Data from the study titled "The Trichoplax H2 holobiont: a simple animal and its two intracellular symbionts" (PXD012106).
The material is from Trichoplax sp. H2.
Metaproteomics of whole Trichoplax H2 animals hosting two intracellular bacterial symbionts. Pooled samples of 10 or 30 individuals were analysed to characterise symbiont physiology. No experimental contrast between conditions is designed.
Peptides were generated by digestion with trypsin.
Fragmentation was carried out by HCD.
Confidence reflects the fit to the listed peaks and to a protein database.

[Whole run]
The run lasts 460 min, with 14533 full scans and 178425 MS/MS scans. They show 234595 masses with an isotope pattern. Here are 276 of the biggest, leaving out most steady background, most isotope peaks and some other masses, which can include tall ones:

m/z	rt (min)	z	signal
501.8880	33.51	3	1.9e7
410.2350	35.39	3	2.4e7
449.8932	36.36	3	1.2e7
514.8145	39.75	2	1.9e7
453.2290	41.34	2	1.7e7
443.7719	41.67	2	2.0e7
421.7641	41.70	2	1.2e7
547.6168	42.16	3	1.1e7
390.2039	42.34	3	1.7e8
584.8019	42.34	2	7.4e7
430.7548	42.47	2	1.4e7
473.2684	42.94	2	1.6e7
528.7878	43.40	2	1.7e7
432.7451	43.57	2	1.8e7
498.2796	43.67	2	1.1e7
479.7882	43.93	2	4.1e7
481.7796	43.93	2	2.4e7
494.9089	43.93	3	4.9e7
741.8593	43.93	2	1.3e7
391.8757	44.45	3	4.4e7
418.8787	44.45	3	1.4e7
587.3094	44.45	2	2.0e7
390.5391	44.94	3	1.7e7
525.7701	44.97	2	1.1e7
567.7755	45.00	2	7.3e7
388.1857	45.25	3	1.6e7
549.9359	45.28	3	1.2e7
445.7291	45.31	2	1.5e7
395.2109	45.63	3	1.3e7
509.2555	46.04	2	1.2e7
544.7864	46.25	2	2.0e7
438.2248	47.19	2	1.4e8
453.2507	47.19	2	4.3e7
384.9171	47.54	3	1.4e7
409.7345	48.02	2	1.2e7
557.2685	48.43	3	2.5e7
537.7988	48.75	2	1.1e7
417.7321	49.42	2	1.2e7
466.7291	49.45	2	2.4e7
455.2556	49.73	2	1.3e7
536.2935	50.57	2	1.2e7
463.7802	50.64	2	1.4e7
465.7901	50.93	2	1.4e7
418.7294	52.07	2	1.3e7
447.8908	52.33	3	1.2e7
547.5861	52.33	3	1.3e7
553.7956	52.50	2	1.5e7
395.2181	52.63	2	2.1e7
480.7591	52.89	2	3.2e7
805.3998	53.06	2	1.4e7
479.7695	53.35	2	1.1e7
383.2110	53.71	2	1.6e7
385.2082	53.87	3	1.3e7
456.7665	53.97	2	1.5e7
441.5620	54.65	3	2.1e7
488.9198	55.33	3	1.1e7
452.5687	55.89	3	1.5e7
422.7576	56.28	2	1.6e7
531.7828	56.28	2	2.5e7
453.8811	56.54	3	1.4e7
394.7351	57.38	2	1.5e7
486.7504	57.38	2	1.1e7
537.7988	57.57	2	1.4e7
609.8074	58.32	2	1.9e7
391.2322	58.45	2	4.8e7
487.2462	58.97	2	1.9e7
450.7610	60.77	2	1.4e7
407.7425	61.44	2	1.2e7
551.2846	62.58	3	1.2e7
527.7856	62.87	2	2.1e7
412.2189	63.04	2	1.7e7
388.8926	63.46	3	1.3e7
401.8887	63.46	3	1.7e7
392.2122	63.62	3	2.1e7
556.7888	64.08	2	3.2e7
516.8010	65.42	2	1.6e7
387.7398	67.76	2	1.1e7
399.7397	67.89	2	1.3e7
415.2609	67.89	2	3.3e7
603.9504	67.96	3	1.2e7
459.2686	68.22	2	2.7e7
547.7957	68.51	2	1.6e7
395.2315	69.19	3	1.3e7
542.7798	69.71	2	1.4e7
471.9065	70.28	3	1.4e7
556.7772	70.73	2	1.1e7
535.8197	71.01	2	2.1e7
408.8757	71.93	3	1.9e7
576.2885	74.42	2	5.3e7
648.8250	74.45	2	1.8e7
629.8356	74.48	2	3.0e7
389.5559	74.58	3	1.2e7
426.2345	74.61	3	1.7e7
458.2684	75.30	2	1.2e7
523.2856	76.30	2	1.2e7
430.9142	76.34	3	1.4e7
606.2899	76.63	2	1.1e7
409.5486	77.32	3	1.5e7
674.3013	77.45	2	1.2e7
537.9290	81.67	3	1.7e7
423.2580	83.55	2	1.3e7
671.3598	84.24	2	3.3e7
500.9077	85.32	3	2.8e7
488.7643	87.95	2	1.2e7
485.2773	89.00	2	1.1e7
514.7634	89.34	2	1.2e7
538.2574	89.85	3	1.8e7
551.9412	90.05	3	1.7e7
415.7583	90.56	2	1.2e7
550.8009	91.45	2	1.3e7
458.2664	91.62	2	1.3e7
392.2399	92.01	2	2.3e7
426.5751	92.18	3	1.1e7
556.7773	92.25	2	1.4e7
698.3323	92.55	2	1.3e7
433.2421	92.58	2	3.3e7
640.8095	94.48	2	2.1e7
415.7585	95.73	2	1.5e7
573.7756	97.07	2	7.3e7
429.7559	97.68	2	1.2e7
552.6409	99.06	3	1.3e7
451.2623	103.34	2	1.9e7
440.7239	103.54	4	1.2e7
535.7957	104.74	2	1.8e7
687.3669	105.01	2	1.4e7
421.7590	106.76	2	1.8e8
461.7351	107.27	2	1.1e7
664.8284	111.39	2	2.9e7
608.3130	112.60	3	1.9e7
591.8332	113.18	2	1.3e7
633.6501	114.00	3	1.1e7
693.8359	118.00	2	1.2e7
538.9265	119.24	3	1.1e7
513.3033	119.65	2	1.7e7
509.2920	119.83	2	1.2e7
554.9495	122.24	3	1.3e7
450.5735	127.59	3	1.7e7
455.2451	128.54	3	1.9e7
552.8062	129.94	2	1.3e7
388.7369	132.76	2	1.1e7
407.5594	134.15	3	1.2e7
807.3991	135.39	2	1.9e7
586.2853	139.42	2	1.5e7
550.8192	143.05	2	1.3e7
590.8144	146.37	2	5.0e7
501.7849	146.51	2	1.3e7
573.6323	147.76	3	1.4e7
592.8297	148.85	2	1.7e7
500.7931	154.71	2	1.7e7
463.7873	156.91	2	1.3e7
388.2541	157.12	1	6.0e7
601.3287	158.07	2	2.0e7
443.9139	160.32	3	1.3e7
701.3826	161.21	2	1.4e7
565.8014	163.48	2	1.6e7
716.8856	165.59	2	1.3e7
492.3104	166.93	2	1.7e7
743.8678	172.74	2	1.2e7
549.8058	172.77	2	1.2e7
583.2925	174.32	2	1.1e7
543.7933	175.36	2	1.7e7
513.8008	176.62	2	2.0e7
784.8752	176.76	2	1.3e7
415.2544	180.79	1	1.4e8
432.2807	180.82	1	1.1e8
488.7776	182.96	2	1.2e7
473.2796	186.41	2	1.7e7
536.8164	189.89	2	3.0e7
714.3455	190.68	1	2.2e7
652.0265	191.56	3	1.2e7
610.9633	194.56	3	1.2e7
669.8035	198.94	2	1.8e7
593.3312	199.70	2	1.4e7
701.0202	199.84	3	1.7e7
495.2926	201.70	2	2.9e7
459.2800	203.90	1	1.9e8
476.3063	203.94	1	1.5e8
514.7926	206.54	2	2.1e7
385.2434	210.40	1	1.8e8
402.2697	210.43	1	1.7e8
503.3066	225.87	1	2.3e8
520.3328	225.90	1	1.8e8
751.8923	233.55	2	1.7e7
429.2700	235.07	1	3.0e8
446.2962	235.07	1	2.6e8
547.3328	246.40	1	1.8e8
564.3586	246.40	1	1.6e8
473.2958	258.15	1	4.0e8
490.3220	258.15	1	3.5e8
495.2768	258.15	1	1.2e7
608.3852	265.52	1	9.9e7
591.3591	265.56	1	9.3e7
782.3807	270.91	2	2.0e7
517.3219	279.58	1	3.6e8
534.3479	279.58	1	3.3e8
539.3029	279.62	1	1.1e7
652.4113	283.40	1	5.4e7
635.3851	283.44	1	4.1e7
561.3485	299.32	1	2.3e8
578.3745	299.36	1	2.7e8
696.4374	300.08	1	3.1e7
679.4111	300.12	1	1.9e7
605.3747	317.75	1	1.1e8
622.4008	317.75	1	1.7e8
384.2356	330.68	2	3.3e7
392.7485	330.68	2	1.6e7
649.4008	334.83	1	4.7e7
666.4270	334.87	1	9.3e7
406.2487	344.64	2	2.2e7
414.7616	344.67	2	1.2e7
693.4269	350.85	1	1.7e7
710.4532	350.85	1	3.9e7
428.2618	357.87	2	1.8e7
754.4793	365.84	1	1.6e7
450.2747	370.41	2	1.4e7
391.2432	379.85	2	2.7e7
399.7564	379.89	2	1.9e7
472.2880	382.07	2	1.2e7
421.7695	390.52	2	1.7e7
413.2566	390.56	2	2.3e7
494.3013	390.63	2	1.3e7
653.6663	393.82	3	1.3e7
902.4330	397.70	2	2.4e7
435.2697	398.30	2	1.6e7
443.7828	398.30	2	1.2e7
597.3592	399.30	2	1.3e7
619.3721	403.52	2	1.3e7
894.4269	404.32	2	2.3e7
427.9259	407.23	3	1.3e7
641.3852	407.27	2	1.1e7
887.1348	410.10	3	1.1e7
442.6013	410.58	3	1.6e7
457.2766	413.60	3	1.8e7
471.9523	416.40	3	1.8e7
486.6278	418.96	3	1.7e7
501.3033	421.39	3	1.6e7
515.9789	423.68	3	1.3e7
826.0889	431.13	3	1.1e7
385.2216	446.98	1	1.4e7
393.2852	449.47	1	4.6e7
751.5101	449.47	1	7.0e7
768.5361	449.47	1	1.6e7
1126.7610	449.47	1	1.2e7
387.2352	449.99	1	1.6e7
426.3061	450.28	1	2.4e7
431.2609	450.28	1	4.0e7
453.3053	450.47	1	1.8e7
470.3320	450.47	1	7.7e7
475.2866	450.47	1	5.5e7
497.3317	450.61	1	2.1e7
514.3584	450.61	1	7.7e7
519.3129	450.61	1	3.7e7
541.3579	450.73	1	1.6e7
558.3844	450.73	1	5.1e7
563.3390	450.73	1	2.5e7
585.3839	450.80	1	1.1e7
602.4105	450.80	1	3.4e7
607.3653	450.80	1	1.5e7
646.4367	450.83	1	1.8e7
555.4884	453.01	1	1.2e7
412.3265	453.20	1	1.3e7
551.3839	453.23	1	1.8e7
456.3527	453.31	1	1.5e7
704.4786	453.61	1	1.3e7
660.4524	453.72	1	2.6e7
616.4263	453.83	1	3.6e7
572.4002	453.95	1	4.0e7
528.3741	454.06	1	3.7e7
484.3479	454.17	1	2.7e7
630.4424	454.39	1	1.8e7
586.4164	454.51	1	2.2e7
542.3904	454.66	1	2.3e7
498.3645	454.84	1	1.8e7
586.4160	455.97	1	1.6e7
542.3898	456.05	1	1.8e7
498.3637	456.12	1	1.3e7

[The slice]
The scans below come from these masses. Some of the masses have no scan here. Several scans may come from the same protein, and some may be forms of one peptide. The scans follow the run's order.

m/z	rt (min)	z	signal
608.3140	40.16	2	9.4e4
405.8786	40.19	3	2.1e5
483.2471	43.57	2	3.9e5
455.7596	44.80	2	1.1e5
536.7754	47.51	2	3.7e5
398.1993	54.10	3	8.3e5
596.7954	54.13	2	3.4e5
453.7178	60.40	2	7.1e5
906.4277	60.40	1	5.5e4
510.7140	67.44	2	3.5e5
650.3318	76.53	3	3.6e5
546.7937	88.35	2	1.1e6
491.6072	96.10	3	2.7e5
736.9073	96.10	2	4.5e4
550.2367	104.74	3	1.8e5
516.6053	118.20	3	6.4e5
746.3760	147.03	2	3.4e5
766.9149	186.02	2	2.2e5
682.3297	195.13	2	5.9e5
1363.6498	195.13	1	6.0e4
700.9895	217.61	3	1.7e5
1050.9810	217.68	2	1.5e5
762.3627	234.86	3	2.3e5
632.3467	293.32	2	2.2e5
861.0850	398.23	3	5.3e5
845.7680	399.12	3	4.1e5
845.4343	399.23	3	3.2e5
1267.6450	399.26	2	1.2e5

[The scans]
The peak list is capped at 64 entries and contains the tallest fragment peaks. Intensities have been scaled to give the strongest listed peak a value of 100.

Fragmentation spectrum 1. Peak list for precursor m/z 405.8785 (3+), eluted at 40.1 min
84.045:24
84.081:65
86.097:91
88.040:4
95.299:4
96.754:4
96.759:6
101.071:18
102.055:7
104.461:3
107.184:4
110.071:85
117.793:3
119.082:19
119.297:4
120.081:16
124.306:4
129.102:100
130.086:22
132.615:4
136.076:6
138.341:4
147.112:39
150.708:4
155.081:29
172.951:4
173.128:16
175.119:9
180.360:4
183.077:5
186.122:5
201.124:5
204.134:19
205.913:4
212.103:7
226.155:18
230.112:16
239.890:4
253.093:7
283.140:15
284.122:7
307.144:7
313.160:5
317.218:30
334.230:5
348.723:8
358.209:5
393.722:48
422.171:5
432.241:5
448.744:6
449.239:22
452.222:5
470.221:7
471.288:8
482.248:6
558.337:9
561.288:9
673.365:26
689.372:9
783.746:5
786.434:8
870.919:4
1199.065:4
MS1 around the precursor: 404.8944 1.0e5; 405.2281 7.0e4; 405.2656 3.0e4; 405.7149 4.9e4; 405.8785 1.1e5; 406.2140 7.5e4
Peak annotations:
129.102,y1-H2O
86.097,immonium L/I
84.081,immonium K-NH3
393.722,y7++
147.112,y1
317.218,y3
84.045,immonium E-H2O
449.239,y8-NH3++
130.086,y1-NH3
204.134,y2
101.071,immonium Q
561.288,y5
786.434,y7
284.122,b3-H2O
470.221,int. PKED
102.055,a1
448.744,y8-H2O++
186.122,y2-H2O
432.241,y4
183.077,b2-H2O
88.040,immonium D
Ranked matches:
- EATQPKEDLGK - confident

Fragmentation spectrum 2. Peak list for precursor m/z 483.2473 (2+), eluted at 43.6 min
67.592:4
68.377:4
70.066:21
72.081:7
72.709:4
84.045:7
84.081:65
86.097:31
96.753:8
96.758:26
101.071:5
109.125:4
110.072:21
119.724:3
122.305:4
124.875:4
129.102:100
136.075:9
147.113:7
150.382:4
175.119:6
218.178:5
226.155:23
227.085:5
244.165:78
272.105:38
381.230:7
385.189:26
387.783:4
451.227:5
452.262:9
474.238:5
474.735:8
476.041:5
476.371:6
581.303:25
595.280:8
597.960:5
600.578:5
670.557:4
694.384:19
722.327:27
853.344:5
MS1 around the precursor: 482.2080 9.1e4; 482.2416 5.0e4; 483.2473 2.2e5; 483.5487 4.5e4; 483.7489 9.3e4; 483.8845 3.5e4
Peak annotations:
129.102,y1-H2O
244.165,y2
84.081,immonium K-NH3
272.105,b2
86.097,immonium L/I
722.327,b6
385.189,b3
581.303,y5
226.155,y2-H2O
70.066,immonium P
110.072,immonium H
694.384,y6
452.262,y4
474.735,p-NH3++
147.113,y1
84.045,immonium E-H2O
451.227,int. LEAH
474.238,p-H2O++
Ranked matches:
- C[Pyro-carbamidomethyl]KLEAHPK - likely

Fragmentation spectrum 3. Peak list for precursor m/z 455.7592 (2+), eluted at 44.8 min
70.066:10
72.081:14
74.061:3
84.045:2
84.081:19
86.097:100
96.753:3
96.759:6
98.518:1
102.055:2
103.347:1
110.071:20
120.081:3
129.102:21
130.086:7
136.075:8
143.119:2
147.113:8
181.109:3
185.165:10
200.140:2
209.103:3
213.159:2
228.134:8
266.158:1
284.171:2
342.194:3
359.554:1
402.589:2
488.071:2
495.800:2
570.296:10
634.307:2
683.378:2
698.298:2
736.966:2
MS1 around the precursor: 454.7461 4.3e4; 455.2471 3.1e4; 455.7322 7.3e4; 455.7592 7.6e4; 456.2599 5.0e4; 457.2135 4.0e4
Peak annotations:
86.097,immonium L/I
129.102,y1-H2O
110.071,immonium H
84.081,immonium K-NH3
570.296,y5
147.113,y1
228.134,b3
130.086,y1-NH3
74.061,immonium T
209.103,int. AH
181.109,int. AH-CO
342.194,y6++
284.171,y2
683.378,y6
200.140,a3
266.158,y2-H2O
Ranked matches:
- GGILTNAHK - confident

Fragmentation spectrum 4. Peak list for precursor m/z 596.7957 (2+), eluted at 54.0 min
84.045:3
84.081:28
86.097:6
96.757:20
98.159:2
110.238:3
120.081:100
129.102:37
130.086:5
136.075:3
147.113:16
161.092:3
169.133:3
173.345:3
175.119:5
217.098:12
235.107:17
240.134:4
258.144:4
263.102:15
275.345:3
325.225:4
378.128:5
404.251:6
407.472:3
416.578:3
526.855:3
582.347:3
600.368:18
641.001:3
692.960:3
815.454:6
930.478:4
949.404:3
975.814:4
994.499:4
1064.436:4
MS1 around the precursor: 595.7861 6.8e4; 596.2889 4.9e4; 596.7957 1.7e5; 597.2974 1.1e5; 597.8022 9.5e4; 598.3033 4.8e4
Peak annotations:
120.081,immonium F
129.102,y1-H2O
84.081,immonium K-NH3
600.368,y5
235.107,a2
147.113,y1
263.102,b2
404.251,y3
815.454,y7
130.086,y1-NH3
378.128,b3
258.144,y2-H2O
930.478,y8
84.045,immonium E-H2O
Ranked matches:
- FDDTNPVKEK - confident

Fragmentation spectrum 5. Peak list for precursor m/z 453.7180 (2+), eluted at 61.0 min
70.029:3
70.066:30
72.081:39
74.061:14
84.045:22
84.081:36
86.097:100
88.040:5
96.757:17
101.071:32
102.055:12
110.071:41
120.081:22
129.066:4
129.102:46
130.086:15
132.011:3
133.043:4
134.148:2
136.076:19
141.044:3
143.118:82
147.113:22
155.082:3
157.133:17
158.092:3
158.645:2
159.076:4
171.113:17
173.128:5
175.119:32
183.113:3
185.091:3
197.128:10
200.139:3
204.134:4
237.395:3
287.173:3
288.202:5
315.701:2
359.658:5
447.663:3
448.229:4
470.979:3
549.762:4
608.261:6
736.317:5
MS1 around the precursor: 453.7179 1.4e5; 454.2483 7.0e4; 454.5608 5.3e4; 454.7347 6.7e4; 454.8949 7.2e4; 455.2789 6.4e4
Peak annotations:
86.097,immonium L/I
143.118,a2
101.071,immonium Q
175.119,y1
84.045,immonium Q-NH3
171.113,b2
608.261,y4
288.202,y2
736.317,y5
448.229,y3
133.043,immonium C(cam)
158.092,y1-NH3
Ranked matches:
- GLQC[Carbamidomethyl]C[Carbamidomethyl]IR - confident

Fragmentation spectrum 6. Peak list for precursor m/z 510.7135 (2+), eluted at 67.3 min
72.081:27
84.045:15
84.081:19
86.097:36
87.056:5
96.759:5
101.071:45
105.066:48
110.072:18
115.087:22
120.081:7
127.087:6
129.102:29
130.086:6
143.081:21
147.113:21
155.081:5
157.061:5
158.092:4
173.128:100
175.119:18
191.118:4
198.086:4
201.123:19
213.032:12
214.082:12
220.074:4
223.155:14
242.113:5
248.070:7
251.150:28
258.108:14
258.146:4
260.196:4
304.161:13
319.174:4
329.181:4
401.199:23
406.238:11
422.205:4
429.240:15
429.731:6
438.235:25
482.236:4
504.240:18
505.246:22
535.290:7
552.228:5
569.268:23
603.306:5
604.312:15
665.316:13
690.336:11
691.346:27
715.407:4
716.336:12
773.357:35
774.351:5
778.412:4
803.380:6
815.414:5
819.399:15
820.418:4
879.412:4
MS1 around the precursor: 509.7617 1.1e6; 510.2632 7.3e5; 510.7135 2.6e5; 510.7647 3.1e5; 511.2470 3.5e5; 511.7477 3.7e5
Peak annotations:
773.357,y7
569.268,y5
175.119,y1
716.336,y6
120.081,immonium F
248.070,b2
319.174,y3
482.236,y4
220.074,a2
158.092,y1-NH3
Ranked matches:
- SC[Carbamidomethyl]GFSYSGR - probable

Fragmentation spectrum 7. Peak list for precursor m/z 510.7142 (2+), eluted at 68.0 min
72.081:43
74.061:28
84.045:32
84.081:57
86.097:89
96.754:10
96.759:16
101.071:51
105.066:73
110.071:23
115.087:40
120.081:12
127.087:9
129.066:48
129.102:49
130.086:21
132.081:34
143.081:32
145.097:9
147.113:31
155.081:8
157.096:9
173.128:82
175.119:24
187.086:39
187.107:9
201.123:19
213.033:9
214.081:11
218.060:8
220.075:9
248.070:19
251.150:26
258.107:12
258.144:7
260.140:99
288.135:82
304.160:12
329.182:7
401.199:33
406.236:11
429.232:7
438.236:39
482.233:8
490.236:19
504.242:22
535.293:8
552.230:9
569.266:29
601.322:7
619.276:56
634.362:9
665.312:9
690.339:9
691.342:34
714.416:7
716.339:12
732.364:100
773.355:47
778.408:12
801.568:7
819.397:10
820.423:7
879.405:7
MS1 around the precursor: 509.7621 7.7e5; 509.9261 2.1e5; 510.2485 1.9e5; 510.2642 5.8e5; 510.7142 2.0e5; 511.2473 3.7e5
The same precursor as scan 6. Shared peaks include that scan's b2, y1, y4, y5, y6 and y7.
Peak annotations:
773.355,y7
569.266,y5
175.119,y1
248.070,b2
120.081,immonium F
716.339,y6
220.075,a2
482.233,y4
Ranked matches:
- SC[Carbamidomethyl]GFSYSGR - probable
Probable co-eluting peptide: AADVLM[Oxidation]EEK [z=2] - b2 143.081, y1 147.113, b3 258.107, y4 552.230, y5 665.312, y7 879.405

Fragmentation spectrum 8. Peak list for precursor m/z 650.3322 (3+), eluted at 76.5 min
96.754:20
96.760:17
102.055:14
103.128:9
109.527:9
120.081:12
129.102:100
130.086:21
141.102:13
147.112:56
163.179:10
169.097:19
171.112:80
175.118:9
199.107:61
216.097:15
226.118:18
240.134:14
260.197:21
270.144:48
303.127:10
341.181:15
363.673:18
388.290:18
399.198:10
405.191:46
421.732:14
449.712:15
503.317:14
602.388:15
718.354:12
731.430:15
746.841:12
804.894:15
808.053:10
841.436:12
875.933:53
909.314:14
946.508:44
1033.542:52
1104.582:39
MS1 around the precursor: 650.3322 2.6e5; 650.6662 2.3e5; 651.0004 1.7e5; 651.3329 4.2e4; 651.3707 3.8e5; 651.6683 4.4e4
Peak annotations:
129.102,y1-H2O
171.112,a2
199.107,b2
147.112,y1
875.933,y17++
1033.542,y9
270.144,b3
946.508,y8
1104.582,y10
130.086,y1-NH3
260.197,y2
169.097,int. PA
388.290,y3
216.097,int. NT
341.181,b4
602.388,y5
804.894,y15++
731.430,y6
503.317,y4
421.732,y7-NH3++
240.134,int. PAA
102.055,immonium E
141.102,int. PA-CO
303.127,int. TSN
Ranked matches:
- TPAATSNTTASSQEVDKLK - confident

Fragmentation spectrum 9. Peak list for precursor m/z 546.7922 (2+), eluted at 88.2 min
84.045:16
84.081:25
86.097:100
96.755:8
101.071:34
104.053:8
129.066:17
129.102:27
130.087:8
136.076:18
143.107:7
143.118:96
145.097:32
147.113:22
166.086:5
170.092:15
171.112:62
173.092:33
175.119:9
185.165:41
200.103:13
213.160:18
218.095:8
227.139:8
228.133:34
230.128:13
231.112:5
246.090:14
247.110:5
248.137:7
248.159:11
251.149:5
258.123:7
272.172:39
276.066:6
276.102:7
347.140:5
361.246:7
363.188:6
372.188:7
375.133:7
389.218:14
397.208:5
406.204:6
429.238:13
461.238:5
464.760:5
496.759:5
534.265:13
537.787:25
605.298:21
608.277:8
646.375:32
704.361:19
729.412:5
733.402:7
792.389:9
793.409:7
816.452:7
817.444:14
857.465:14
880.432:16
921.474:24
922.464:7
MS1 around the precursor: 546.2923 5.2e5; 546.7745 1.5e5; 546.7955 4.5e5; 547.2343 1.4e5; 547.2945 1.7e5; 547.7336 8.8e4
Peak annotations:
86.097,immonium L/I
101.071,a1
537.787,p-H2O++
605.298,y6
704.361,y7
84.045,immonium Q-NH3
389.218,b3
817.444,y8
534.265,y5
175.119,y1
258.123,b2-H2O
248.137,a2
372.188,b3-NH3
406.204,y4
Ranked matches:
- QFIVAQGSSR - probable
Probable co-eluting peptide: VAGAM[Oxidation]VGELTK [z=2] - y1 147.113, b2 171.112, b3 228.133, y2 248.159, y3 361.246, y6 646.375, y7 793.409, y9 921.474

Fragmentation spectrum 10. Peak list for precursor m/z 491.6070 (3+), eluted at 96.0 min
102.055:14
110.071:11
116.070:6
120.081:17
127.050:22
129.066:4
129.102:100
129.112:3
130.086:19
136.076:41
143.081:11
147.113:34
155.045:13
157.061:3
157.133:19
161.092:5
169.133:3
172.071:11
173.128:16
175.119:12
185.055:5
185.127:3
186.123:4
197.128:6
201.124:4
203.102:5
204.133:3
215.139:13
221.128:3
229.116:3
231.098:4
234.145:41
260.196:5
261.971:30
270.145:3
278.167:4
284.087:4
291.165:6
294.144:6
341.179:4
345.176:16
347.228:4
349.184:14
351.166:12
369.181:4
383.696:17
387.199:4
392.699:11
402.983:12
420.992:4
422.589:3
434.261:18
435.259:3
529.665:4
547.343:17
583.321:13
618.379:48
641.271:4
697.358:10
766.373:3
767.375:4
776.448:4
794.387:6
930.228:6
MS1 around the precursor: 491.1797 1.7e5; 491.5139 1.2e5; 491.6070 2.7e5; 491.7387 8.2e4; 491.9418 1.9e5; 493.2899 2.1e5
Peak annotations:
129.102,y1-H2O
618.379,y6
147.113,y1
130.086,y1-NH3
434.261,y4
547.343,y5
383.696,b7-H2O++
102.055,immonium E
349.184,b6++
583.321,b5
392.699,b7++
697.358,b6
260.196,y2
203.102,a2
347.228,y3
767.375,b7-NH3
776.448,y8
387.199,b3
231.098,b2
129.112,immonium R
766.373,b7-H2O
Ranked matches:
- TERPVNSAALSSLK - confident

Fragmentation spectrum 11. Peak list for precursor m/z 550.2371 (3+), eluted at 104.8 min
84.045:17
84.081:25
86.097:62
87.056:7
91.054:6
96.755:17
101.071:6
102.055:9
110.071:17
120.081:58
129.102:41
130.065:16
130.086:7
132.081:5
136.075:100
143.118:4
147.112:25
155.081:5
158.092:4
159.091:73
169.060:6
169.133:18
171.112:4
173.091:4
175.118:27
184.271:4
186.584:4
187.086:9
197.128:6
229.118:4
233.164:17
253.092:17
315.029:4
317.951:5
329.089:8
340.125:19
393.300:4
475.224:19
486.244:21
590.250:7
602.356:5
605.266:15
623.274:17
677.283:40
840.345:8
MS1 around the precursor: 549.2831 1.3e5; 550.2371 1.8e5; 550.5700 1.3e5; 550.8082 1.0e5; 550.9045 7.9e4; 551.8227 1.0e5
Peak annotations:
136.075,immonium Y
159.091,immonium W
677.283,y6
175.118,y1
340.125,b3
475.224,y4
84.045,immonium E-H2O
623.274,b6
110.071,immonium H
253.092,b2
605.266,b6-H2O
102.055,immonium E
840.345,y7
87.056,immonium N
590.250,y5
158.092,y1-NH3
Ranked matches:
- DHSPSVWYSDNGER - confident

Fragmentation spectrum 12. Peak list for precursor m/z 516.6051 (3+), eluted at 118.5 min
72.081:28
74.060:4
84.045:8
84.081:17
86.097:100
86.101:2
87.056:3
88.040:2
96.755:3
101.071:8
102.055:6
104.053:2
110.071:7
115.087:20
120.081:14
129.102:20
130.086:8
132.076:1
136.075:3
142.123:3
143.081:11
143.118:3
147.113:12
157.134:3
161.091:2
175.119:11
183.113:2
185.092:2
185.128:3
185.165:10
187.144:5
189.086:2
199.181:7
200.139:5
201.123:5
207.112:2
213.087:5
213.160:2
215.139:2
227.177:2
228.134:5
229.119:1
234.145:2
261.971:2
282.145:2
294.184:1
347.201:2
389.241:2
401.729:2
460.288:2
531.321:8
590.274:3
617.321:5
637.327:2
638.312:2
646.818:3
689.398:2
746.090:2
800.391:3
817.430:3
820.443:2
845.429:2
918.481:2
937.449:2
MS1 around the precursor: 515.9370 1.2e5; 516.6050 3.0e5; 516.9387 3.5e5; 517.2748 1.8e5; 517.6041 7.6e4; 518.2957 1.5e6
Peak annotations:
86.097,immonium L/I
115.087,a2
129.102,y1-H2O
84.081,immonium K-NH3
120.081,immonium F
147.113,y1
143.081,b2
101.071,immonium Q
84.045,immonium Q-NH3
130.086,y1-NH3
110.071,immonium H
200.139,int. LN-CO
228.134,int. LN
74.060,y1++
87.056,immonium N
646.818,y10++
185.128,int. AL
136.075,immonium Y
590.274,y9++
800.391,y6
157.134,int. AL-CO
637.327,y5
937.449,y7
638.312,y10-NH3++
294.184,y2
Ranked matches:
- AALLNQHYQTNFK - confident

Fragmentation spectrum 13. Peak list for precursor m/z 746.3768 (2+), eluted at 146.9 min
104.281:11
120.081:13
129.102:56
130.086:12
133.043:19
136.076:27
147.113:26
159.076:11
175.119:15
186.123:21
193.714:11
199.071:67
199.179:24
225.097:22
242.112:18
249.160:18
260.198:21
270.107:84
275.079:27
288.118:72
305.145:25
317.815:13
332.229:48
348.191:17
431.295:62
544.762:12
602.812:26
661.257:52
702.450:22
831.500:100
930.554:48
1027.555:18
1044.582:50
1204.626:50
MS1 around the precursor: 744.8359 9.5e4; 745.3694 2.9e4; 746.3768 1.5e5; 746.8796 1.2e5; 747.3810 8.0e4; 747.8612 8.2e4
Peak annotations:
831.500,y8
270.107,b3-H2O
288.118,b3
199.071,b2-H2O
431.295,y4
129.102,y1-H2O
661.257,b6
1204.626,y11
332.229,y3
930.554,y9
275.079,int. C[Carbamidomethyl]N
602.812,y11++
147.113,y1
702.450,y7
186.123,int. GK
133.043,immonium C(cam)
130.086,y1-NH3
159.076,int. SA
Ranked matches:
- [Acetyl]-SSAC[Carbamidomethyl]NVESAIVGKK - confident

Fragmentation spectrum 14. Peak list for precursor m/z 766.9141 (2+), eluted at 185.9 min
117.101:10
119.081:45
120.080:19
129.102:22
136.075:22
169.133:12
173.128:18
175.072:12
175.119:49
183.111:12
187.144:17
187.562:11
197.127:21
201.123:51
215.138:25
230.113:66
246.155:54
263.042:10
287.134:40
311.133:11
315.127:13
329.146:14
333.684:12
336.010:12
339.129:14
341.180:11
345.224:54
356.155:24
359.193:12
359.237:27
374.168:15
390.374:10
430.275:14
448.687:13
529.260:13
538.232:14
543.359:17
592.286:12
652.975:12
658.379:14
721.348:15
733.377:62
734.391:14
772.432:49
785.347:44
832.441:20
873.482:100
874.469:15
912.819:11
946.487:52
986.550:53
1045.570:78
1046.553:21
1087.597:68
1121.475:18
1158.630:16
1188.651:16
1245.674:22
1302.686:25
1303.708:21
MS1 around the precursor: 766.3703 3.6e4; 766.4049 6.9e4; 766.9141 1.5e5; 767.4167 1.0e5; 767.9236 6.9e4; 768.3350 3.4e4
Peak annotations:
873.482,y8
1087.597,y10
246.155,y2
986.550,y9
201.123,b2
175.119,y1
772.432,y7
359.237,y3
1245.674,y12
173.128,a2
543.359,y5
1188.651,y11
430.275,y4
658.379,y6
529.260,b6-H2O
183.111,b2-H2O
Ranked matches:
- LSSGTTLTNDIAIAR - confident

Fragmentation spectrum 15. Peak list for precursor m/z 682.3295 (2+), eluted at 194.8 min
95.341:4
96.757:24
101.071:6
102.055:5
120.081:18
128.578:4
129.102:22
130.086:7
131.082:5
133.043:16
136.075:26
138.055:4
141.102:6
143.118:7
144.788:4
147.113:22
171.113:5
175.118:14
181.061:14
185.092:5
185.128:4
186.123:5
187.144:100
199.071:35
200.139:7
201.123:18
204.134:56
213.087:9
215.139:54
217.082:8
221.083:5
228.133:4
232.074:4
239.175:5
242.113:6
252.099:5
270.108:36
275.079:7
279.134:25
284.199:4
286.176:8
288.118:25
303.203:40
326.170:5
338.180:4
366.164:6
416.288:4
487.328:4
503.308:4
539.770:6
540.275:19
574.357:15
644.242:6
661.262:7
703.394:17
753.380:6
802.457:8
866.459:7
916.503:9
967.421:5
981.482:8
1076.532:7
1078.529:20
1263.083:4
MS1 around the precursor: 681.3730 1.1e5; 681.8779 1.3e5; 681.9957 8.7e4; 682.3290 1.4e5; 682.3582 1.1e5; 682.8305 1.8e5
Compared with scan 13, the neutral mass is about 128.09 Da lighter. Shared peaks include that scan's b3, b6 and y1. Moved by the same mass: that scan's y3 to 204.134 (y2 here), y4 to 303.203 (y3 here), y7 to 574.357 (y6 here), y8 to 703.394 (y7 here), y9 to 802.457 (y8 here).
Peak annotations:
204.134,y2
303.203,y3
270.108,b3-H2O
199.071,b2-H2O
288.118,b3
129.102,y1-H2O
147.113,y1
703.394,y7
133.043,immonium C(cam)
574.357,y6
916.503,y9
802.457,y8
217.082,b2
286.176,y3-NH3
130.086,y1-NH3
661.262,b6
1076.532,y10
644.242,b6-NH3
102.055,a1
186.123,y2-H2O
487.328,y5
416.288,y4
284.199,int. AIV
Ranked matches:
- [Acetyl]-SSAC[Carbamidomethyl]NVESAIVGK - confident

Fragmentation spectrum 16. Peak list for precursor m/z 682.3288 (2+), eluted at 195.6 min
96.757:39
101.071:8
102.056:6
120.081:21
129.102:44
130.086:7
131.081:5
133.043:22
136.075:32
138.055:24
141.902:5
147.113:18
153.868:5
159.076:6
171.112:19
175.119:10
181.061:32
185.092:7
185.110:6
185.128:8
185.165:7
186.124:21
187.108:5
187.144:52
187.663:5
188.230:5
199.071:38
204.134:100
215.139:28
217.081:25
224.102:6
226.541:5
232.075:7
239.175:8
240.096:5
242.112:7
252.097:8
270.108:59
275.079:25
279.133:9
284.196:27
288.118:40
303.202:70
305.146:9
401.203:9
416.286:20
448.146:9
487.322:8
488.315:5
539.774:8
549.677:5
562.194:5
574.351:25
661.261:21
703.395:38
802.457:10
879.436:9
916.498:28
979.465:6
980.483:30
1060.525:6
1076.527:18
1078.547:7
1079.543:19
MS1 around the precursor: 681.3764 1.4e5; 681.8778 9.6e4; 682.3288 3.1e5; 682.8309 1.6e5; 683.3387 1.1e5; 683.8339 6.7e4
The same precursor as scan 15. Recurring here: that scan's y3, y4, y5, y6, y7, y8, y9 and y10.
Peak annotations:
204.134,y2
303.202,y3
270.108,b3-H2O
129.102,y1-H2O
288.118,b3
199.071,b2-H2O
703.395,y7
916.498,y9
284.196,int. AIV
574.351,y6
217.081,b2
275.079,int. C[Carbamidomethyl]N
133.043,immonium C(cam)
661.261,b6
186.124,y2-H2O
416.286,y4
147.113,y1
1076.527,y10
802.457,y8
401.203,int. ESAI
448.146,b4
185.128,int. AI
487.322,y5
232.075,int. AC[Carbamidomethyl]
130.086,y1-NH3
102.056,a1
159.076,int. SA
562.194,b5
131.081,int. SA-CO
187.108,y2-NH3
Ranked matches:
- [Acetyl]-SSAC[Carbamidomethyl]NVESAIVGK - confident

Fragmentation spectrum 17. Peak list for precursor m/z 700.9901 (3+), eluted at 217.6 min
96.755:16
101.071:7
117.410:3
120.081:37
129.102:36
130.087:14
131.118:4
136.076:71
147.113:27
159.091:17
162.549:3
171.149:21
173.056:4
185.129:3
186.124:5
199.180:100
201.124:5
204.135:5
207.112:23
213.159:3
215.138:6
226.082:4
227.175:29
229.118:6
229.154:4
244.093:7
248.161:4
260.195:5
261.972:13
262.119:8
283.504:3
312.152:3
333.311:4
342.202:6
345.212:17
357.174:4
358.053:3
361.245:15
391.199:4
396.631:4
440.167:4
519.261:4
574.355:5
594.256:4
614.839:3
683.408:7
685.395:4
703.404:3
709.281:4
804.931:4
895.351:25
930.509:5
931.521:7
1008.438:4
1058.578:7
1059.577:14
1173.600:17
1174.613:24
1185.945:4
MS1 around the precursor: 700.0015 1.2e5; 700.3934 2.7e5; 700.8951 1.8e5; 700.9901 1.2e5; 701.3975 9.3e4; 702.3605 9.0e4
Peak annotations:
136.076,immonium Y
129.102,y1-H2O
147.113,y1
895.351,y7
171.149,a2
159.091,immonium W
130.087,y1-NH3
186.124,y2-H2O
204.135,y2
594.256,y5
1008.438,y8
709.281,y6
Ranked matches:
- VVTGSGDNSYIIWDC[Carbamidomethyl]ETGK - probable
Probable co-eluting peptide: LLDGADLQNVTIK [z=2] - b2 227.175, y2 260.195, b3 342.202, y3 361.245, y5 574.355, y10 1058.578

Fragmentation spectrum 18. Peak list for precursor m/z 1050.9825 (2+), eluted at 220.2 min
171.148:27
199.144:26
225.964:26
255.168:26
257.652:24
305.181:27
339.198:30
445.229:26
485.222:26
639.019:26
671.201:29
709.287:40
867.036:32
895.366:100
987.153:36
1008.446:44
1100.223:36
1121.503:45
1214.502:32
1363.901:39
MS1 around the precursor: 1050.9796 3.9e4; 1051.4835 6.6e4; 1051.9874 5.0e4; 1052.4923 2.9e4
Same neutral mass as scan 17, in a different charge state, but 3 min later. The peaks in common include that scan's y6, y7 and y8.
Peak annotations:
895.366,y7
1008.446,y8
709.287,y6
339.198,b4-H2O
171.148,a2
305.181,y3
199.144,b2
Ranked matches:
- VVTGSGDNSYIIWDC[Carbamidomethyl]ETGK - probable

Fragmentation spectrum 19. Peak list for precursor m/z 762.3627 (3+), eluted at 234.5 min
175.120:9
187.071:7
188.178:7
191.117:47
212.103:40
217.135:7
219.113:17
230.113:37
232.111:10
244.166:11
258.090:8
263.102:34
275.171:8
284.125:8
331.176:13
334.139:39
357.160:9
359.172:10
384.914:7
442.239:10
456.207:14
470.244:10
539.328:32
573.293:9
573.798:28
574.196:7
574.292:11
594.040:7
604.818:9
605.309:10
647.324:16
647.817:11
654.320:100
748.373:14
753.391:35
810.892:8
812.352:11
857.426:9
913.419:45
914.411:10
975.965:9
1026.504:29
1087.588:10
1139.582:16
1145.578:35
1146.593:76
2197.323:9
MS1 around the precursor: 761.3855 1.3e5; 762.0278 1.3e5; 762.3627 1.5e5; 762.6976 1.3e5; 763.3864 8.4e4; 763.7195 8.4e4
Peak annotations:
654.320,y6
191.117,a2
913.419,y8
212.103,int. ATG-H2O
334.139,b3
230.113,int. ATG
753.391,y7
1026.504,y9
219.113,b2
1139.582,y10
456.207,int. PATGE
748.373,y13++
442.239,y4
470.244,int. PC[Carbamidomethyl]VL
975.965,y18++
357.160,int. PC[Carbamidomethyl]V
284.125,int. DPA
Ranked matches:
- AFDPATGEPC[Carbamidomethyl]VLIC[Carbamidomethyl]VPDGHTK at M+1 - probable

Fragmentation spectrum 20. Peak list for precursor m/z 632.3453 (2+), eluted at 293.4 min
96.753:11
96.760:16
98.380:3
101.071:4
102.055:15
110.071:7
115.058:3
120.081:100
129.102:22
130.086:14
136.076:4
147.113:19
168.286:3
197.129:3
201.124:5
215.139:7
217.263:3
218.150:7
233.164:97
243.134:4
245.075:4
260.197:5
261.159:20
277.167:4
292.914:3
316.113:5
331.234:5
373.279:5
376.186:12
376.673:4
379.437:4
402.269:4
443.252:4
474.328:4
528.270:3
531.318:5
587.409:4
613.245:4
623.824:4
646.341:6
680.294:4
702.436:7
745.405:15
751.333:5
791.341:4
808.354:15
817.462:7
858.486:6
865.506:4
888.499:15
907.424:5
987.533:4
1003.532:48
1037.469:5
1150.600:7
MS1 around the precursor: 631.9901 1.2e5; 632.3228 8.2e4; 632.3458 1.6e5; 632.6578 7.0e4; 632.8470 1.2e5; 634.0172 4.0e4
Peak annotations:
120.081,immonium F
233.164,a2
1003.532,y9
129.102,y1-H2O
261.159,b2
147.113,y1
888.499,y8
130.086,y1-NH3
376.186,b3
215.139,int. LT
817.462,y7
1150.600,y10
702.436,y6
260.197,y2
373.279,y3
443.252,int. DLTL
587.409,y5
623.824,p-NH3++
474.328,y4
197.129,int. LT-H2O
Ranked matches:
- LFDADDLTLLK - confident
Probable co-eluting peptide: ELHDANAGVELVDEALAK [z=3] - y2 218.150, b2 243.134, y3 331.234, y4 402.269, y6 646.341, b6 680.294, y7 745.405, b7 751.333, b8 808.354, y8 858.486, b9 907.424, y9 987.533

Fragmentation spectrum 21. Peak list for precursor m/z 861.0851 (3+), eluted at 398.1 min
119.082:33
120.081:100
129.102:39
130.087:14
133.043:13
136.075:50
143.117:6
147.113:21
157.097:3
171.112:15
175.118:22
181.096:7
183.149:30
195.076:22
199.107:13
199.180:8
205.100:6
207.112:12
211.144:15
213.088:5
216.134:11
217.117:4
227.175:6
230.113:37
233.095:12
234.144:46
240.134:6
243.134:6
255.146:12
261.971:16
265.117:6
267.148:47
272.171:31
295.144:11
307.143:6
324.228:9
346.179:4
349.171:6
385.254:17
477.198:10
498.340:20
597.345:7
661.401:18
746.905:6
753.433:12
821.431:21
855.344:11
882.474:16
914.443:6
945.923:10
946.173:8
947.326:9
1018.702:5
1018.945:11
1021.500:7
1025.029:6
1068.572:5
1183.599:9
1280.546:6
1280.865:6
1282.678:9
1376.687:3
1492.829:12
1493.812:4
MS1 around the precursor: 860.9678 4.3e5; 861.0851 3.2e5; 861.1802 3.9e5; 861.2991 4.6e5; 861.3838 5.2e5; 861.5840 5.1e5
Peak annotations:
120.081,immonium F
136.075,immonium Y
175.118,y1
882.474,y8
133.043,immonium C(cam)
753.433,y7
207.112,a2
477.198,int. PTYD
1282.678,y12
1183.599,y11
597.345,y5
746.905,y14++
1068.572,y10
Ranked matches:
- AYPTYDFAC[Carbamidomethyl]PIVDSVEGVTHALR - probable

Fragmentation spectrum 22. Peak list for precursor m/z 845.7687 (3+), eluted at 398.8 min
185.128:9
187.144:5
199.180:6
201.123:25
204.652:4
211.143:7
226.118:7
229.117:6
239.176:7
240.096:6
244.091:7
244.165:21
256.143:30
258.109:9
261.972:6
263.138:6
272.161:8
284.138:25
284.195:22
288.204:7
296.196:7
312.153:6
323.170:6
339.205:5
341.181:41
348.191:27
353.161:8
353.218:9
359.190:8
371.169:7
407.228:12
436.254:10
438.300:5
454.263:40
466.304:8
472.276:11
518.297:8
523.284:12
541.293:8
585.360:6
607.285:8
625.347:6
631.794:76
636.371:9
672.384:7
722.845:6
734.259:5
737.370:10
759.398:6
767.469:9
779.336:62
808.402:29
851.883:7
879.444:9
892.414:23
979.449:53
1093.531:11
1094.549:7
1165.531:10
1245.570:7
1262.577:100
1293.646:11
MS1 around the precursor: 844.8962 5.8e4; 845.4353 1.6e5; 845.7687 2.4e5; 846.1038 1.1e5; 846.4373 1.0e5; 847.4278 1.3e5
Peak annotations:
1262.577,y11
631.794,y11++
779.336,y7
979.449,y9
341.181,b4-H2O
454.263,b5-H2O
256.143,int. PW-CO
284.138,int. PW
201.123,int. IS
892.414,y8
244.165,a3
472.276,b5
1165.531,y10
185.128,int. AI
767.469,b8-H2O
272.161,b3
353.161,int. PWS-H2O
359.190,b4
607.285,y5
672.384,b7
211.143,int. IP
1245.570,y11-NH3
371.169,int. PWS
585.360,b6
722.845,y13-H2O++
Ranked matches:
- SAISLLSLESASIPWSLGDNSC[Carbamidomethyl]VK at M+1 - probable

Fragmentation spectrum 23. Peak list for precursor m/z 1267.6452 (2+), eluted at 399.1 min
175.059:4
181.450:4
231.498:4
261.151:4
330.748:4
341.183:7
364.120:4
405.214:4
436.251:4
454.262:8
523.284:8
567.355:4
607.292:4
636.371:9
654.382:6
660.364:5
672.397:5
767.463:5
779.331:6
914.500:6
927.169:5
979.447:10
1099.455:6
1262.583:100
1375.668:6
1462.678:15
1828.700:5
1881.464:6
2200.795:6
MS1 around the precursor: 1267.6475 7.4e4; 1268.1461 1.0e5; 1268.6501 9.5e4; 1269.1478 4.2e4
Peak annotations:
1262.583,y11
1462.678,y13
979.447,y9
454.262,b5-H2O
341.183,b4-H2O
1375.668,y12
779.331,y7
654.382,b7-H2O
672.397,b7
767.463,b8-H2O
567.355,b6-H2O
607.292,y5
Ranked matches:
- SAISLLSLESASIPWSLGDNSC[Carbamidomethyl]VK - probable

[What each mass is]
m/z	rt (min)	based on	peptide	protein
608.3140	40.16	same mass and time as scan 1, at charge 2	EATQPKEDLGK	Glutamyl-tRNA synthetase (B3RQG2)
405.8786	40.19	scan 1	EATQPKEDLGK	Glutamyl-tRNA synthetase (B3RQG2)
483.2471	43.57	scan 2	C[Pyro-carbamidomethyl]KLEAHPK (uncertain)	Glutamyl-tRNA synthetase (B3RQG2), if the peptide is right
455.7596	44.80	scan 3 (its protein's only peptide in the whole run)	GGILTNAHK	Small ribosomal subunit protein uS2m (B3RNK5) (rests on one peptide)
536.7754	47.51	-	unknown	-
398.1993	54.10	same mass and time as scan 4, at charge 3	FDDTNPVKEK	Glutamyl-tRNA synthetase (B3RQG2)
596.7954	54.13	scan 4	FDDTNPVKEK	Glutamyl-tRNA synthetase (B3RQG2)
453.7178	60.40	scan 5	GLQC[Carbamidomethyl]C[Carbamidomethyl]IR	Glutamyl-tRNA synthetase (B3RQG2)
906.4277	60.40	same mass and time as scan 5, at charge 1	GLQC[Carbamidomethyl]C[Carbamidomethyl]IR	Glutamyl-tRNA synthetase (B3RQG2)
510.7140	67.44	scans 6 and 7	SC[Carbamidomethyl]GFSYSGR	Eukaryotic translation initiation factor 3 subunit I (B3S673)
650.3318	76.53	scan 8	TPAATSNTTASSQEVDKLK	Glutamyl-tRNA synthetase (B3RQG2)
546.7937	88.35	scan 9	QFIVAQGSSR	Glutamyl-tRNA synthetase (B3RQG2)
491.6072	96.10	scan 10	TERPVNSAALSSLK	Eukaryotic translation initiation factor 3 subunit I (B3S673)
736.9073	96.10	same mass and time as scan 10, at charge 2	TERPVNSAALSSLK	Eukaryotic translation initiation factor 3 subunit I (B3S673)
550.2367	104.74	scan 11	DHSPSVWYSDNGER	Eukaryotic translation initiation factor 3 subunit I (B3S673)
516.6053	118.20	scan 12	AALLNQHYQTNFK	Glutamyl-tRNA synthetase (B3RQG2)
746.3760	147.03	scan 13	[Acetyl]-SSAC[Carbamidomethyl]NVESAIVGKK	Glutamyl-tRNA synthetase (B3RQG2)
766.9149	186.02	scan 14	LSSGTTLTNDIAIAR	Glutamyl-tRNA synthetase (B3RQG2)
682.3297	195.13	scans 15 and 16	[Acetyl]-SSAC[Carbamidomethyl]NVESAIVGK	Glutamyl-tRNA synthetase (B3RQG2)
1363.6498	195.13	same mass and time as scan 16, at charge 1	[Acetyl]-SSAC[Carbamidomethyl]NVESAIVGK	Glutamyl-tRNA synthetase (B3RQG2)
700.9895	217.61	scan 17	VVTGSGDNSYIIWDC[Carbamidomethyl]ETGK	Eukaryotic translation initiation factor 3 subunit I (B3S673)
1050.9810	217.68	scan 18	VVTGSGDNSYIIWDC[Carbamidomethyl]ETGK	Eukaryotic translation initiation factor 3 subunit I (B3S673)
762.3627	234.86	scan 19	AFDPATGEPC[Carbamidomethyl]VLIC[Carbamidomethyl]VPDGHTK at M+1	Glutamyl-tRNA synthetase (B3RQG2)
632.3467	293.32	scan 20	LFDADDLTLLK	Eukaryotic translation initiation factor 3 subunit I (B3S673)
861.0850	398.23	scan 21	AYPTYDFAC[Carbamidomethyl]PIVDSVEGVTHALR	Glutamyl-tRNA synthetase (B3RQG2)
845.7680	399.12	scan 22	SAISLLSLESASIPWSLGDNSC[Carbamidomethyl]VK at M+1	Glutamyl-tRNA synthetase (B3RQG2)
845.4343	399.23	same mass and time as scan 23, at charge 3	SAISLLSLESASIPWSLGDNSC[Carbamidomethyl]VK	Glutamyl-tRNA synthetase (B3RQG2)
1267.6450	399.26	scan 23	SAISLLSLESASIPWSLGDNSC[Carbamidomethyl]VK	Glutamyl-tRNA synthetase (B3RQG2)

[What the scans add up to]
- Scans 1, 4, 5, 8, 9, 12, 13, 14, 15, 16, 19, 21, 22 and 23: 12 peptides of Glutamyl-tRNA synthetase (TRIADDRAFT_54976, B3RQG2, Trichoplax adhaerens). These scans cover residues 2-15, 18-56, 166-176, 207-219, 226-235, 323-329, 363-385, 463-472, 673-693 and 720-738 of its 1241 residues. Scan 2 may belong here too.
- Scans 6, 7, 10, 11, 17, 18 and 20: 5 peptides of Eukaryotic translation initiation factor 3 subunit I (TRIADDRAFT_50764, B3S673, Trichoplax adhaerens). These scans cover residues 31-44, 65-83, 96-104, 214-224 and 228-241 of its 325 residues.